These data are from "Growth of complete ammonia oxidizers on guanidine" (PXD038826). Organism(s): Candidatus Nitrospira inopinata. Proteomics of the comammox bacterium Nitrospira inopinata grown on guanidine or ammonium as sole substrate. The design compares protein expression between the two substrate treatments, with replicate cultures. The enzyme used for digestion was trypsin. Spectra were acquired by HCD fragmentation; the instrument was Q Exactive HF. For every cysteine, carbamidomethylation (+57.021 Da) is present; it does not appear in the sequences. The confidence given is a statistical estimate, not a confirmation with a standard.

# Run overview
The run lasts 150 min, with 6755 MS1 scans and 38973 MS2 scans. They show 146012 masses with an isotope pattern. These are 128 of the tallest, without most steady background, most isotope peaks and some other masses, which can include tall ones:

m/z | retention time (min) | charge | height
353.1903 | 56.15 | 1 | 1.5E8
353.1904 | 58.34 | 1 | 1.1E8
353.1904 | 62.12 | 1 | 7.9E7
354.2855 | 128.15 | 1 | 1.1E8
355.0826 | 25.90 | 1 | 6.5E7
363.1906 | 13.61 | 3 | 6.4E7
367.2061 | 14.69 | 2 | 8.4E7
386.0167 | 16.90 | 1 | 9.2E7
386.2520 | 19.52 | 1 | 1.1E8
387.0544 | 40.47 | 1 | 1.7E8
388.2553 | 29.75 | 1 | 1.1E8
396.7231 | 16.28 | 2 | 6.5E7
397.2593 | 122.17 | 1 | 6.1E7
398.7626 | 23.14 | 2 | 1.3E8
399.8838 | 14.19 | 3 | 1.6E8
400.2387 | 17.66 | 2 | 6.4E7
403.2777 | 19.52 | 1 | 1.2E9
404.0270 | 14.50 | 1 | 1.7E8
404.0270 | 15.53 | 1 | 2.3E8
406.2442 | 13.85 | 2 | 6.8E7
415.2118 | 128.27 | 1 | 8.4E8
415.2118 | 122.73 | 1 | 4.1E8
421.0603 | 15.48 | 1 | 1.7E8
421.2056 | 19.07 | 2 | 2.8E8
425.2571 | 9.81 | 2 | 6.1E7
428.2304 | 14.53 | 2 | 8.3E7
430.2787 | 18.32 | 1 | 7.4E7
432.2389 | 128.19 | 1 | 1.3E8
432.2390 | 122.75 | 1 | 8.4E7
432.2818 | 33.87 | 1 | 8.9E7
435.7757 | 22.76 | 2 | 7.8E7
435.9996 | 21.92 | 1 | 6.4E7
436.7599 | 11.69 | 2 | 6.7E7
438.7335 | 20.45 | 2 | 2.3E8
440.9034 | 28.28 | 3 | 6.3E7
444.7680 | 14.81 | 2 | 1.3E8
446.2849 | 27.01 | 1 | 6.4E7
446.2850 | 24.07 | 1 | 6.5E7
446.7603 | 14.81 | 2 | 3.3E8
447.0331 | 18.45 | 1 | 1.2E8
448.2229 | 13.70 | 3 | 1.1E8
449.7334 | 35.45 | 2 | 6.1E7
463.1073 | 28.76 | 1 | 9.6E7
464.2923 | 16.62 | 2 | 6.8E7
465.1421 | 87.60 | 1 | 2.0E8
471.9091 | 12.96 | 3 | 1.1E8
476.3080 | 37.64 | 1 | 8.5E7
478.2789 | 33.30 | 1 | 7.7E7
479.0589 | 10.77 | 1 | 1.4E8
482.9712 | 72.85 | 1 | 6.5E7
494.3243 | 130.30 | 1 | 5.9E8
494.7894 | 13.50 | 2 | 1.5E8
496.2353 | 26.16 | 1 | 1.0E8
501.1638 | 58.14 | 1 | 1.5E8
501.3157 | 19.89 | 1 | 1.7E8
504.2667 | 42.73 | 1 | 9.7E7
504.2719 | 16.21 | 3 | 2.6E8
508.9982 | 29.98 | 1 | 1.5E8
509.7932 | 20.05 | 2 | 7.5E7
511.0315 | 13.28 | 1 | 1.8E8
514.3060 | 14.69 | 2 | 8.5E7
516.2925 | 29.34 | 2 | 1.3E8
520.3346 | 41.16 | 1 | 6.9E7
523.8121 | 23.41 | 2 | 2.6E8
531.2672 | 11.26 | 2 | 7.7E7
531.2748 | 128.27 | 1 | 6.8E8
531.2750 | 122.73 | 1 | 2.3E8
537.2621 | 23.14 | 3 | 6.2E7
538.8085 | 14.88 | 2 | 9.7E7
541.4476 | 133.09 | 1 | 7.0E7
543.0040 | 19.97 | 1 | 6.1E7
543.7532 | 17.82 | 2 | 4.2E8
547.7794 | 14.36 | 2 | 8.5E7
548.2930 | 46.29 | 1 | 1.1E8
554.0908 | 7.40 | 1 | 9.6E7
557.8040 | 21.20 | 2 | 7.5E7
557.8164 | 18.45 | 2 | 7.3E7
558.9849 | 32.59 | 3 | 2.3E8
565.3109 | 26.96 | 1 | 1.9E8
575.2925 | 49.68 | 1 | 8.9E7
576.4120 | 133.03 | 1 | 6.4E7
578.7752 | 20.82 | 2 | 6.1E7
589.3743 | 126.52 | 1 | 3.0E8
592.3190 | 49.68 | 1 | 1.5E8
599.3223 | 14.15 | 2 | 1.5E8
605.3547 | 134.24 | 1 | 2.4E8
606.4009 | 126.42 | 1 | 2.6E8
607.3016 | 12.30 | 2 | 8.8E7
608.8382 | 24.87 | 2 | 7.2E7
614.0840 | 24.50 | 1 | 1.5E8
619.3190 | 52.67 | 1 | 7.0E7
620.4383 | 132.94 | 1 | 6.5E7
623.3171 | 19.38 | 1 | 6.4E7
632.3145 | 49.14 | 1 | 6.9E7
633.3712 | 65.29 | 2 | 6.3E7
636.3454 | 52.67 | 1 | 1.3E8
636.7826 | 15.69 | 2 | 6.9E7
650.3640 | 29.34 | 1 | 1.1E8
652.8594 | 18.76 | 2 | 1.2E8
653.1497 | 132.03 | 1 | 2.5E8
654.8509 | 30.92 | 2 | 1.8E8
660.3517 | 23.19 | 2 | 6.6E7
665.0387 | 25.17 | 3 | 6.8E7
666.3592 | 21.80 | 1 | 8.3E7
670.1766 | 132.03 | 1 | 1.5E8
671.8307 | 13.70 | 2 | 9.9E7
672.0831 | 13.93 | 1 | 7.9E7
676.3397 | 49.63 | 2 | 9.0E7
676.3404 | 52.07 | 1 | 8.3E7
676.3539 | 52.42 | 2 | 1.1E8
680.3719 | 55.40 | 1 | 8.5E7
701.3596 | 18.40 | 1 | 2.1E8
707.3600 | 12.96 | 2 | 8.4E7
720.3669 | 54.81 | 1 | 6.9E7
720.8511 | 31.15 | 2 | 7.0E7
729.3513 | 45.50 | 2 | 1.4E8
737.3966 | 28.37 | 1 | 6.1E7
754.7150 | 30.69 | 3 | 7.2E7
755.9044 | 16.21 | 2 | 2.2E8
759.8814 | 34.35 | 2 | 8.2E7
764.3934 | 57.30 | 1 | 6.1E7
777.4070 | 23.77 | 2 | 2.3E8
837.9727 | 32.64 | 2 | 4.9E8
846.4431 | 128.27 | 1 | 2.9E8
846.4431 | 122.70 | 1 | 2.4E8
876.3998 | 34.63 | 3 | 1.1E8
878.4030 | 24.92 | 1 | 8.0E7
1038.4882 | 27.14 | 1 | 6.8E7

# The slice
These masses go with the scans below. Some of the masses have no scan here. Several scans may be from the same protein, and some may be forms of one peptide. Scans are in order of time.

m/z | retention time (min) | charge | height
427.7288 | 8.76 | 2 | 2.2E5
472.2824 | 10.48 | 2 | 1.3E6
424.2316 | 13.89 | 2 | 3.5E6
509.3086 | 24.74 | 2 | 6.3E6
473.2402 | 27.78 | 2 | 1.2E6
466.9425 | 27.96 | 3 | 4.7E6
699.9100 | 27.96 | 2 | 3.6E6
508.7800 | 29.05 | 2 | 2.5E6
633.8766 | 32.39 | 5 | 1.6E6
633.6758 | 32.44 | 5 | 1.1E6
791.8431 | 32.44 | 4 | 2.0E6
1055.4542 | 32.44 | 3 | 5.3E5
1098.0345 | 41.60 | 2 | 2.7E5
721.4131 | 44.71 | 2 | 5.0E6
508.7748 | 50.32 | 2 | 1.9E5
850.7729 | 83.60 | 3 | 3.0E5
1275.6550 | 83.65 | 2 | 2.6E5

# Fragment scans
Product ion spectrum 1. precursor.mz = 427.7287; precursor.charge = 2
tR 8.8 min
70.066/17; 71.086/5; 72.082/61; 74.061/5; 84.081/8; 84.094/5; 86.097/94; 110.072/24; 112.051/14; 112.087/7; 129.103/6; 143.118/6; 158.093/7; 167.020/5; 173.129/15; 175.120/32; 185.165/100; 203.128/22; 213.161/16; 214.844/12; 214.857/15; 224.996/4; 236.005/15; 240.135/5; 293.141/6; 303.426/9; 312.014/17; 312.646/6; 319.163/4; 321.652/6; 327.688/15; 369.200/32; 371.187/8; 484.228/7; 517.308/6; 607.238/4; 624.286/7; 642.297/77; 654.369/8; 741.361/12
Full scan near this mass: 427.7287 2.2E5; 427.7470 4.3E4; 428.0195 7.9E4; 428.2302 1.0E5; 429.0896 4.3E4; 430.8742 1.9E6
Putative peptide: LVGTDGHR (99%)
From: Beta sliding clamp (dnaN, A0A0S4KQC7, Candidatus Nitrospira)
Interpreted peaks:
- y1, 175.120
- y3, 369.200
- y4, 484.228
- y5^2, 293.141
- y6, 642.297
- y6^2, 321.652
- y7, 741.361
- y7^2, 371.187
- b2, 213.161
- y1-NH3, 158.093
- y6-H2O, 624.286
- y6-H2O^2, 312.646
- a2, 185.165
- imm(V), 72.082
- imm(T), 74.061
- imm(L/I), 86.097
- imm(H), 110.072
- imm(R-NH3), 112.087

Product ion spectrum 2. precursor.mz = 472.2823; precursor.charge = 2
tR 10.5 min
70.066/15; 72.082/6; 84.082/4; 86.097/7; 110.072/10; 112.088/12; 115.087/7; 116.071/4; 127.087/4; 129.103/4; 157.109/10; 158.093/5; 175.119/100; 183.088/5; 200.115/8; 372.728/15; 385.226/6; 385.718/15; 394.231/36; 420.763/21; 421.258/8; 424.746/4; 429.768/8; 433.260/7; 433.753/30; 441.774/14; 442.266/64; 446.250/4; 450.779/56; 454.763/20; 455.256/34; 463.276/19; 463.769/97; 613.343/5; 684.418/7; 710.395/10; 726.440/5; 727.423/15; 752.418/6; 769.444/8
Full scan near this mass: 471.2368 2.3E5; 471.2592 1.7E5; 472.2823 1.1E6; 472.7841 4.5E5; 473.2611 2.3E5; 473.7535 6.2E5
Putative peptide: (carb)-RISVNRR (90%)
From: Beta sliding clamp (dnaN, A0A0S4KQC7, Candidatus Nitrospira)
Interpreted peaks:
- y1, 175.119
- y6^2, 372.728
- b1, 200.115
- b5, 613.343
- b6, 769.444
- b6^2, 385.226
- y1-H2O, 157.109
- y1-NH3, 158.093
- y6-H2O, 726.440
- y6-NH3, 727.423
- b6-NH3, 752.418
- prec-H2O^2, 463.276
- prec-NH3^2, 463.769
- imm(V), 72.082
- imm(L/I), 86.097
- imm(R-NH3), 112.088

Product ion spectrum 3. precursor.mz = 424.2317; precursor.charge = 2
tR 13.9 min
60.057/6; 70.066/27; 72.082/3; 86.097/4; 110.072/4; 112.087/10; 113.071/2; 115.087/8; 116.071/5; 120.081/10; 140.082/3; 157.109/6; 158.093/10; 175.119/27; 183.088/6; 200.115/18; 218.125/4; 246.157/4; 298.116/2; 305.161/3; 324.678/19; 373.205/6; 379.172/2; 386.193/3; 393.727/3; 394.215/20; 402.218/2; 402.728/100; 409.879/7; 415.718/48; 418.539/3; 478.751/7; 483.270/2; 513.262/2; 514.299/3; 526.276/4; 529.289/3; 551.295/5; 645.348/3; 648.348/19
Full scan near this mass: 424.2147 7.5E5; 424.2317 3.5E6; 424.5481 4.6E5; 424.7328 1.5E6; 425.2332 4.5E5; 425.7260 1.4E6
Putative peptide: (carb)-RPGATFR (85%); or anything else (15%)
From: Ribokinase (NITINOP_1955, A0A0S4KT27, Candidatus Nitrospira)
Interpreted peaks:
- y1, 175.119
- y5, 551.295
- y6, 648.348
- y6^2, 324.678
- b1, 200.115
- b5, 526.276
- y1-H2O, 157.109
- y1-NH3, 158.093
- y2-NH3, 305.161
- prec-NH3^2, 415.718
- imm(P), 70.066
- imm(R-NH3), 112.087
- imm(F), 120.081

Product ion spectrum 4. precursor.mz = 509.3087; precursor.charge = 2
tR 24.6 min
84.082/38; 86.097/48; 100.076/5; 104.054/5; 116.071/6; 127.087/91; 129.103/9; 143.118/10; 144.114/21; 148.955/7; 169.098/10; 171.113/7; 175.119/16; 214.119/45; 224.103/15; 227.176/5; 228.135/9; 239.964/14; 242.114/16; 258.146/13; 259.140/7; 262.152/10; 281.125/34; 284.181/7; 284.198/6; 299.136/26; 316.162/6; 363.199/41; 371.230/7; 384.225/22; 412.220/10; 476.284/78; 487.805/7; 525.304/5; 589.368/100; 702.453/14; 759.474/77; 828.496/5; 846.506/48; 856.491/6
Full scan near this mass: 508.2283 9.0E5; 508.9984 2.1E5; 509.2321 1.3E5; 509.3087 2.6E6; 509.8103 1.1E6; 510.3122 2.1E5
Putative peptide: (carb)-KSGLLLTSR (70%); or K(carb)SGLLLTSR (15%)
From: Beta sliding clamp (dnaN, A0A0S4KQC7, Candidatus Nitrospira)
Interpreted peaks (best match):
- y1, 175.119
- y2, 262.152
- y3, 363.199
- y4, 476.284
- y5, 589.368
- y6, 702.453
- y7, 759.474
- y8, 846.506
- b2, 259.140
- b3, 316.162
- y8-H2O, 828.496
- b2-NH3, 242.114
- b3-NH3, 299.136
- b4-NH3, 412.220
- b5-NH3, 525.304
- a1, 144.114
- internal GL-CO, 143.118
- internal GL, 171.113
- internal LL, 227.176
- internal SGL, 258.146
- internal GLL, 284.198
- internal SGLL, 371.230
- imm(K-NH3), 84.082
- imm(L/I), 86.097

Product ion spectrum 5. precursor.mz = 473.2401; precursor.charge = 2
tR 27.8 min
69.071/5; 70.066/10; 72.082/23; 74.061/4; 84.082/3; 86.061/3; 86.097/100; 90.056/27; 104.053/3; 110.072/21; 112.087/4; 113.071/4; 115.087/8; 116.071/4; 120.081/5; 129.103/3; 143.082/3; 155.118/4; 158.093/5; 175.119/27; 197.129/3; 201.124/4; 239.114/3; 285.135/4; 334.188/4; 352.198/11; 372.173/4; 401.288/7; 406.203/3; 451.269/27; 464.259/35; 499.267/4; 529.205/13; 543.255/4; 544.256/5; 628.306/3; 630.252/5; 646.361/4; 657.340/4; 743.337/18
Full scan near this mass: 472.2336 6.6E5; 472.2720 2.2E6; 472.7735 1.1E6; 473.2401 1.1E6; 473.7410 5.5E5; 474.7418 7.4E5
Putative peptide: LTHFEDIA (80%); or anything else (20%)
From: Ribokinase (NITINOP_1955, A0A0S4KT27, Candidatus Nitrospira), if the peptide is right
Interpreted peaks:
- y1, 90.056
- b3, 352.198
- b4, 499.267
- b5, 628.306
- b6, 743.337
- b6^2, 372.173
- b2-H2O, 197.129
- b3-H2O, 334.188
- internal TH, 239.114
- internal HF, 285.135
- internal HFED, 529.205
- imm(T), 74.061
- imm(L/I), 86.097
- imm(H), 110.072
- imm(F), 120.081

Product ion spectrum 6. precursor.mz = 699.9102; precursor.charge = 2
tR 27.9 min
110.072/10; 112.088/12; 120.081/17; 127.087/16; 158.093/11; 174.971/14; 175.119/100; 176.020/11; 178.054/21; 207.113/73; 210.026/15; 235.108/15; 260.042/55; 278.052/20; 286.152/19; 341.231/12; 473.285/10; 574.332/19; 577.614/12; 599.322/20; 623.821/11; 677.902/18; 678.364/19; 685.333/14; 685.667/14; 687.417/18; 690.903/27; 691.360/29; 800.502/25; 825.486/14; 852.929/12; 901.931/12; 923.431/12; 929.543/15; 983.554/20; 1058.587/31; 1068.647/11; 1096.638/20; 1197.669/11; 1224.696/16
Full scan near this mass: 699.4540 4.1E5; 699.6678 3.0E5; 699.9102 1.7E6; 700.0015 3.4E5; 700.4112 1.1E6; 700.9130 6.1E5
Putative peptide: IAREELLTGLQR (99%)
From: Beta sliding clamp (dnaN, A0A0S4KQC7, Candidatus Nitrospira)
Interpreted peaks:
- y1, 175.119
- y4, 473.285
- y5, 574.332
- y6, 687.417
- y7, 800.502
- y8, 929.543
- y9, 1058.587
- b3, 341.231
- b5, 599.322
- b7, 825.486
- b9, 983.554
- b10, 1096.638
- b11, 1224.696
- y1-NH3, 158.093
- y2-NH3, 286.152
- y10-NH3, 1197.669
- a10, 1068.647
- prec-H2O^2, 690.903
- imm(R-NH3), 112.088

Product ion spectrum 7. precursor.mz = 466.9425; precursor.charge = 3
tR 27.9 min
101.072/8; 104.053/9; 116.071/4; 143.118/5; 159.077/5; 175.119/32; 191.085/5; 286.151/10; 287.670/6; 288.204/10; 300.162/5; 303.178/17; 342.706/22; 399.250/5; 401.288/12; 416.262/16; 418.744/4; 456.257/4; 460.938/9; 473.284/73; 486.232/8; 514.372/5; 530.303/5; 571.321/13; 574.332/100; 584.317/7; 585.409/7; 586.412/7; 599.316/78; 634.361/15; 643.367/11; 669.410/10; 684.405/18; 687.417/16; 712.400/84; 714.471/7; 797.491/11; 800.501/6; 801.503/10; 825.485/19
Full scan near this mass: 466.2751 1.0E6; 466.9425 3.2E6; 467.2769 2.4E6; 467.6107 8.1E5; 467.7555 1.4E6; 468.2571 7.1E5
The same neutral mass as scan 6, in a different charge state and at about the same time. Shared peaks include that scan's b5, b7, y1, y4, y5, y6 and y7.
Putative peptide: IAREELLTGLQR (99%)
From: Beta sliding clamp (dnaN, A0A0S4KQC7, Candidatus Nitrospira)
Interpreted peaks:
- y1, 175.119
- y2, 303.178
- y3, 416.262
- y4, 473.284
- y5, 574.332
- y5^2, 287.670
- y6, 687.417
- y7, 800.501
- y11^2, 643.367
- b5, 599.316
- b5^2, 300.162
- b6, 712.400
- b7, 825.485
- y2-NH3, 286.151
- y4-NH3, 456.257
- y6-H2O, 669.410
- y11-H2O^2, 634.361
- a5, 571.321
- a6, 684.405
- a7, 797.491
- prec-H2O^3, 460.938
- internal TG, 159.077
- internal AREE, 486.232
- imm(Q), 101.072

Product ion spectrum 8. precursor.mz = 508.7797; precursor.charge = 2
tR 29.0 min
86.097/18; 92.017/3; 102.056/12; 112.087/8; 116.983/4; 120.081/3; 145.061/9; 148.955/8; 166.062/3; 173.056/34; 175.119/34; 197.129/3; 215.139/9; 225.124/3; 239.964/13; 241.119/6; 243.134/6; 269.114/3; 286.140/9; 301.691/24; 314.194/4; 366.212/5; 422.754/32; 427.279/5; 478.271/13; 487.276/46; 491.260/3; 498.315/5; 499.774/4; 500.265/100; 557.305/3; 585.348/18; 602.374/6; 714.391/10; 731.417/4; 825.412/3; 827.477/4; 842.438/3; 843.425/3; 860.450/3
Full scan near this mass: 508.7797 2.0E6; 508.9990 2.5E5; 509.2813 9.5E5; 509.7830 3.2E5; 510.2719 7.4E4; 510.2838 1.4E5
Putative peptide: (carb)-ELESALRR (90%)
From: Beta sliding clamp (dnaN, A0A0S4KQC7, Candidatus Nitrospira)
Interpreted peaks:
- y1, 175.119
- y5, 602.374
- y5^2, 301.691
- y6, 731.417
- y6^2, 366.212
- y7^2, 422.754
- b1, 173.056
- b2, 286.140
- b7, 842.438
- y2-NH3, 314.194
- y3-NH3, 427.279
- y4-NH3, 498.315
- y5-NH3, 585.348
- y6-NH3, 714.391
- y7-NH3, 827.477
- b7-NH3, 825.412
- a1, 145.061
- prec-H2O^2, 499.774
- prec-NH3^2, 500.265
- internal LE-CO, 215.139
- internal LE-H2O, 225.124
- internal LE, 243.134
- imm(L/I), 86.097
- imm(E), 102.056
- imm(R-NH3), 112.087

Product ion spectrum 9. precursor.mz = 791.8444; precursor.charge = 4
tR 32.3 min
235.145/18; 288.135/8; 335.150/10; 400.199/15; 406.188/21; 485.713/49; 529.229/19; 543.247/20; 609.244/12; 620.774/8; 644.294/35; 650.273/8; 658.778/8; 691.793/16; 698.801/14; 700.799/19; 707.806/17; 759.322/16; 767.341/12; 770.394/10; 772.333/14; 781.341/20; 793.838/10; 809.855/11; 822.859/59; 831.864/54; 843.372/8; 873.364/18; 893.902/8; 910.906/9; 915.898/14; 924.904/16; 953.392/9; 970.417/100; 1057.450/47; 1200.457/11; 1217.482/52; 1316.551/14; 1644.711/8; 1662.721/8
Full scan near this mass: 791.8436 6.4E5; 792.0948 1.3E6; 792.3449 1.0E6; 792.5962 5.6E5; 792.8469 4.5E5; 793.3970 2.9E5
Putative peptide: VYHDQYRYDSSFTWVCSPNDTHACR (99%)
From: Nitrite oxidoreductase, alpha subunit (nxrA, A0A0S4KRS1, Candidatus Nitrospira)
Interpreted peaks:
- y2, 335.150
- y3, 406.188
- y4, 543.247
- y5, 644.294
- y6, 759.322
- y7, 873.364
- y8, 970.417
- y8^2, 485.713
- y9, 1057.450
- y9^2, 529.229
- y10, 1217.482
- y10^2, 609.244
- y11, 1316.551
- y11^2, 658.778
- b3, 400.199
- b9^2, 620.774
- b11^2, 707.806
- b12^2, 781.341
- b13, 1662.721
- b13^2, 831.864
- b14^2, 924.904
- y8-NH3, 953.392
- y10-NH3, 1200.457
- b11-H2O^2, 698.801
- b12-H2O^2, 772.333
- b13-H2O, 1644.711
- b13-H2O^2, 822.859
- b14-H2O^2, 915.898
- a2, 235.145
- internal TW, 288.135

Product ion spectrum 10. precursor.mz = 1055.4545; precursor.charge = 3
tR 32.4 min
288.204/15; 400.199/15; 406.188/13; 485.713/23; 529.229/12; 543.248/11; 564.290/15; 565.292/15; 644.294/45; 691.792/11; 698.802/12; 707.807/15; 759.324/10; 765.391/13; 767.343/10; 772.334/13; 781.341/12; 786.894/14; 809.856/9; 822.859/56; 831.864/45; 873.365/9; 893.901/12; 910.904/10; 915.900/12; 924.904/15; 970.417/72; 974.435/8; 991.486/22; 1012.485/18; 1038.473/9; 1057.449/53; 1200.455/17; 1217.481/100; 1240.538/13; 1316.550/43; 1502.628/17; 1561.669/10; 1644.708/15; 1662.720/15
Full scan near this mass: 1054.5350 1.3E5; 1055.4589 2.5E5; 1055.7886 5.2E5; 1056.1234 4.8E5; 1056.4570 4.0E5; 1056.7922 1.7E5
The same neutral mass as scan 9, at another charge and at about the same time. Recurring here: scan 9's y6, y7, y8, y8^2, y9, y9^2, y10 and y11.
Putative peptide: VYHDQYRYDSSFTWVCSPNDTHACR (99%)
From: Nitrite oxidoreductase, alpha subunit (nxrA, A0A0S4KRS1, Candidatus Nitrospira)
Interpreted peaks:
- y3, 406.188
- y4, 543.248
- y5, 644.294
- y6, 759.324
- y7, 873.365
- y8, 970.417
- y8^2, 485.713
- y9, 1057.449
- y9^2, 529.229
- y10, 1217.481
- y11, 1316.550
- y12, 1502.628
- b3, 400.199
- b9, 1240.538
- b11^2, 707.807
- b12, 1561.669
- b12^2, 781.341
- b13, 1662.720
- b13^2, 831.864
- b14^2, 924.904
- b15^2, 974.435
- y10-NH3, 1200.455
- b11-H2O^2, 698.802
- b12-H2O^2, 772.334
- b13-H2O, 1644.708
- b13-H2O^2, 822.859
- b14-H2O^2, 915.900

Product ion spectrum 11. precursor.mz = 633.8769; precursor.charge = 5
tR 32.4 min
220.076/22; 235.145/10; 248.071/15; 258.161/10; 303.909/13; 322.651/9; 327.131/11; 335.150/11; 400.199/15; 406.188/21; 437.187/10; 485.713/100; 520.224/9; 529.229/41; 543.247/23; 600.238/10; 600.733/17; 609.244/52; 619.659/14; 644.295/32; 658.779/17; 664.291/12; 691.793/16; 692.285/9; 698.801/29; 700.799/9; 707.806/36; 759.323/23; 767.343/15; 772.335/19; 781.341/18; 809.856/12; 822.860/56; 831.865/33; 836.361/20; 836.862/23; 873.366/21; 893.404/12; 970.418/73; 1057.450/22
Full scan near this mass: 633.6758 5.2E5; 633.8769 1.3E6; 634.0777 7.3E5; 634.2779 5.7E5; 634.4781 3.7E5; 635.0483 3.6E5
Putative peptide: VYHDQYRYDSSFTWVCSPNDTHACR with an M+1 precursor (99%)
From: Nitrite oxidoreductase, alpha subunit (nxrA, A0A0S4KRS1, Candidatus Nitrospira)
Interpreted peaks:
- y2, 335.150
- y3, 406.188
- y4, 543.247
- y5, 644.295
- y5^2, 322.651
- y6, 759.323
- y7, 873.366
- y7^2, 437.187
- y8, 970.418
- y8^2, 485.713
- y9, 1057.450
- y9^2, 529.229
- y10^2, 609.244
- y11^2, 658.779
- b3, 400.199
- b10^2, 664.291
- b11^2, 707.806
- b12^2, 781.341
- b13^2, 831.865
- y9-H2O^2, 520.224
- y10-H2O^2, 600.238
- y10-NH3^2, 600.733
- b11-H2O^2, 698.801
- b12-H2O^2, 772.335
- b13-H2O^2, 822.860
- a2, 235.145
- internal CS-CO, 220.076
- internal CS, 248.071
- internal PND, 327.131

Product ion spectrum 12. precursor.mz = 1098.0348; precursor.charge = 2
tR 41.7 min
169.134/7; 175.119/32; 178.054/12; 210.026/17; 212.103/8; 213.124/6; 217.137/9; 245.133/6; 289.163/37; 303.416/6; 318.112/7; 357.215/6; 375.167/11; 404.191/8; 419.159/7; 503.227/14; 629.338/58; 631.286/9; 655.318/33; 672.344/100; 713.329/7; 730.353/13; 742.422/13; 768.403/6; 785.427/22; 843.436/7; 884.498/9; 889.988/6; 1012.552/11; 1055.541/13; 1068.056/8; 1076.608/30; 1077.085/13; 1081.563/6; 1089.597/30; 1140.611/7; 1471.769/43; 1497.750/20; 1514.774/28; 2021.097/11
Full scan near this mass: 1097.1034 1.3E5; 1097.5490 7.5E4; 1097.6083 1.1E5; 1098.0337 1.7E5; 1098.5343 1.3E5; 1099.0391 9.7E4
Putative peptide: LMEGSYPNYQQVIPK(carb)DGGR (85%); or anything else (15%)
From: Beta sliding clamp (dnaN, A0A0S4KQC7, Candidatus Nitrospira)
Interpreted peaks:
- y1, 175.119
- y3, 289.163
- y4, 404.191
- y6, 672.344
- y7, 785.427
- y8, 884.498
- y9, 1012.552
- y10, 1140.611
- y13, 1514.774
- b2, 245.133
- y6-NH3, 655.318
- y7-NH3, 768.403
- y13-NH3, 1497.750
- a2, 217.137
- internal PN, 212.103
- internal MEG, 318.112
- internal YPN, 375.167
- internal PNYQ, 503.227
- internal PNYQQ, 631.286
- internal PNYQQV, 730.353

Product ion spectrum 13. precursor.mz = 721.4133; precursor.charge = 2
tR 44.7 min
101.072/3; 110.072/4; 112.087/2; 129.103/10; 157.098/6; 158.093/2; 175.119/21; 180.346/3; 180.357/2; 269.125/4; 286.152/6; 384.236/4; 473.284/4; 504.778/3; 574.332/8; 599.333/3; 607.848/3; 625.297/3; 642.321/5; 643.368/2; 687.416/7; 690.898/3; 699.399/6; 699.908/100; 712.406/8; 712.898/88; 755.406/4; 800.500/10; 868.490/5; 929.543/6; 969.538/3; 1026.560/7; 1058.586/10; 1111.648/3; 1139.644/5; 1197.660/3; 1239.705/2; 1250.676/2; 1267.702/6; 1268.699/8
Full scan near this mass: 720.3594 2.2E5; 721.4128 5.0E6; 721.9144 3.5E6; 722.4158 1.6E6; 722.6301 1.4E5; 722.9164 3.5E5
Against scan 6, this peptide measures about 43.01 Da heavier. Recurring here: scan 6's y1, y4, y5, y6, y7, y8 and y9. Moved by the same mass: that scan's b3 to 384.236, b5 to 642.321, b7 to 868.490, b9 to 1026.560, b10 to 1139.644.
Putative peptide: (carb)-IAREELLTGLQR (80%); or anything else (20%)
From: Beta sliding clamp (dnaN, A0A0S4KQC7, Candidatus Nitrospira), if the peptide is right
Interpreted peaks:
- y1, 175.119
- y4, 473.284
- y5, 574.332
- y6, 687.416
- y7, 800.500
- y8, 929.543
- y9, 1058.586
- y10^2, 607.848
- y11^2, 643.368
- b1, 157.098
- b3, 384.236
- b5, 642.321
- b6, 755.406
- b7, 868.490
- b8, 969.538
- b9, 1026.560
- b10, 1139.644
- b11, 1267.702
- y1-NH3, 158.093
- y2-NH3, 286.152
- y10-NH3, 1197.660
- y10-NH3^2, 599.333
- y11-NH3, 1268.699
- b5-NH3, 625.297
- b9-H2O^2, 504.778
- b11-NH3, 1250.676
- a1, 129.103
- a10, 1111.648
- a11, 1239.705
- prec-H2O^2, 712.406
- prec-NH3^2, 712.898
- imm(Q), 101.072
- imm(R-NH3), 112.087

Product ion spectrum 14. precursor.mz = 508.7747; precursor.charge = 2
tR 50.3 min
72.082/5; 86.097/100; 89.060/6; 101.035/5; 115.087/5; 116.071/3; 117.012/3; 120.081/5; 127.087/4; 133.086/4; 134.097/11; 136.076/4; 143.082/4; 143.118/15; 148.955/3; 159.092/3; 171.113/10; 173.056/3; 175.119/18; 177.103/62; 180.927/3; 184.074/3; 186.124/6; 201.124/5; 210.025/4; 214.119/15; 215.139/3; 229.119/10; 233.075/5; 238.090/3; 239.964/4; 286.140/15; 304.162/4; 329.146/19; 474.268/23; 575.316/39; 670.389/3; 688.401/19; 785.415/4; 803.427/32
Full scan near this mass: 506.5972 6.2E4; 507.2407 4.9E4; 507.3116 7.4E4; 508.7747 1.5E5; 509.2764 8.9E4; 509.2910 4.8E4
Putative peptide: (carb)-GIDLTGLER (85%); or anything else (15%)
From: Ribokinase (NITINOP_1955, A0A0S4KT27, Candidatus Nitrospira)
Interpreted peaks:
- y1, 175.119
- y2, 304.162
- y4, 474.268
- y5, 575.316
- y6, 688.401
- y7, 803.427
- b1, 101.035
- b2, 214.119
- b3, 329.146
- y6-H2O, 670.389
- y7-H2O, 785.415
- a2, 186.124
- internal GL-CO, 143.118
- internal GL, 171.113
- internal ID-CO, 201.124
- internal LT, 215.139
- internal ID, 229.119
- imm(L/I), 86.097

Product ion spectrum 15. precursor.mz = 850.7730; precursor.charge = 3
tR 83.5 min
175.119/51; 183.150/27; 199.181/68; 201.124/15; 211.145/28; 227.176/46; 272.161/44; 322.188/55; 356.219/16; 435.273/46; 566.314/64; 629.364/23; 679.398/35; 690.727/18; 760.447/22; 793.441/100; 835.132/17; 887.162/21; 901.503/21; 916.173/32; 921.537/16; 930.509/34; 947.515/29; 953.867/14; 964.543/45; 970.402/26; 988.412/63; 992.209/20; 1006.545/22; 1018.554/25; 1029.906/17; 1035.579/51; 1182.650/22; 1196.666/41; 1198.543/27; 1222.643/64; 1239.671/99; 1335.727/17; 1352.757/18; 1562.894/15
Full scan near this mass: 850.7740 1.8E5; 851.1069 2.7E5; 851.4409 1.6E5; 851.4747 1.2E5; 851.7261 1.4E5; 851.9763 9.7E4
Putative peptide: LLEEGDDSEPLIGFAK(carb)NLMIFR (90%)
From: Beta sliding clamp (dnaN, A0A0S4KQC7, Candidatus Nitrospira)
Interpreted peaks:
- y1, 175.119
- y2, 322.188
- y3, 435.273
- y4, 566.314
- y5, 679.398
- y6, 793.441
- y7, 964.543
- y8, 1035.579
- y9, 1182.650
- y10, 1239.671
- y11, 1352.757
- y13, 1562.894
- b2, 227.176
- b3, 356.219
- b9, 988.412
- b11, 1198.543
- y8-NH3, 1018.554
- y10-NH3, 1222.643
- y11-NH3, 1335.727
- b9-H2O, 970.402
- a2, 199.181
- internal PL-CO, 183.150
- internal PL, 211.145

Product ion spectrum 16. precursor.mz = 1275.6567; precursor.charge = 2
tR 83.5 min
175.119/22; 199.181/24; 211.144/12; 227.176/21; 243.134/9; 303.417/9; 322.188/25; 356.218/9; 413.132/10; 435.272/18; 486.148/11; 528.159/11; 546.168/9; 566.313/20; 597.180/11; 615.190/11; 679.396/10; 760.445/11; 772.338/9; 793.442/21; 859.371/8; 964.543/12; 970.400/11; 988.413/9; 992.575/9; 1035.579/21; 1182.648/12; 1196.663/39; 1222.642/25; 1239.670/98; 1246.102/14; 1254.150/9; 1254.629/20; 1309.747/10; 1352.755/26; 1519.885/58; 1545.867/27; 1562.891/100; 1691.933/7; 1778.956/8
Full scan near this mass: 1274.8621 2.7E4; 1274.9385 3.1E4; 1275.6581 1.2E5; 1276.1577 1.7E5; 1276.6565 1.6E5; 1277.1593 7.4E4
Same neutral mass as scan 15, at another charge and at about the same time. The peaks in common include that scan's y5, y6, y7, y8, y9, y10, y11 and y13.
Putative peptide: LLEEGDDSEPLIGFAK(carb)NLMIFR (90%)
From: Beta sliding clamp (dnaN, A0A0S4KQC7, Candidatus Nitrospira)
Interpreted peaks:
- y1, 175.119
- y2, 322.188
- y3, 435.272
- y4, 566.313
- y5, 679.396
- y6, 793.442
- y7, 964.543
- y8, 1035.579
- y9, 1182.648
- y10, 1239.670
- y11, 1352.755
- y13, 1562.891
- y14, 1691.933
- y15, 1778.956
- b2, 227.176
- b3, 356.218
- b7, 772.338
- b8, 859.371
- b9, 988.413
- y10-NH3, 1222.642
- y13-NH3, 1545.867
- b9-H2O, 970.400
- a2, 199.181
- internal PL, 211.144
- internal LE, 243.134

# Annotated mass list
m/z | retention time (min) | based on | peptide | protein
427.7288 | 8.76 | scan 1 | LVGTDGHR | dnaN
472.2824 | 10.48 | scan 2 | (carb)-RISVNRR | dnaN
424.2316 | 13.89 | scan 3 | (carb)-RPGATFR | Ribokinase (A0A0S4KT27)
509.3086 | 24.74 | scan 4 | (carb)-KSGLLLTSR (site uncertain) | dnaN
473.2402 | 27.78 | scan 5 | LTHFEDIA (uncertain) | Ribokinase (A0A0S4KT27), if the peptide is right
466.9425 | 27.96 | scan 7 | IAREELLTGLQR | dnaN
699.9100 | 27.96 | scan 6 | IAREELLTGLQR | dnaN
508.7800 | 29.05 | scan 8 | (carb)-ELESALRR | dnaN
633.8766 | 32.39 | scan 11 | VYHDQYRYDSSFTWVCSPNDTHACR with an M+1 precursor | nxrA
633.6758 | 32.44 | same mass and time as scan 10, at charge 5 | VYHDQYRYDSSFTWVCSPNDTHACR | nxrA
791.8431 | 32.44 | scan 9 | VYHDQYRYDSSFTWVCSPNDTHACR | nxrA
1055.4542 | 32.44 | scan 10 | VYHDQYRYDSSFTWVCSPNDTHACR | nxrA
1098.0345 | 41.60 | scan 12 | LMEGSYPNYQQVIPK(carb)DGGR | dnaN
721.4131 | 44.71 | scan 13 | (carb)-IAREELLTGLQR (uncertain) | dnaN, if the peptide is right
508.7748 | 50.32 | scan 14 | (carb)-GIDLTGLER | Ribokinase (A0A0S4KT27)
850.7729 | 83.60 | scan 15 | LLEEGDDSEPLIGFAK(carb)NLMIFR | dnaN
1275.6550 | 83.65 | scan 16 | LLEEGDDSEPLIGFAK(carb)NLMIFR | dnaN

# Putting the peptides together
- Scans 1, 2, 4, 6, 7, 8, 12, 15 and 16: 7 peptides of Beta sliding clamp (dnaN, A0A0S4KQC7, Candidatus Nitrospira). These scans cover residues 7-18, 174-181 and 216-280 of its 377 residues. Scan 13 may belong here too.
- Scans 3 and 14: 2 peptides of Ribokinase (NITINOP_1955, A0A0S4KT27, Candidatus Nitrospira). These scans cover residues 65-80 of its 304 residues. Scan 5 may belong here too.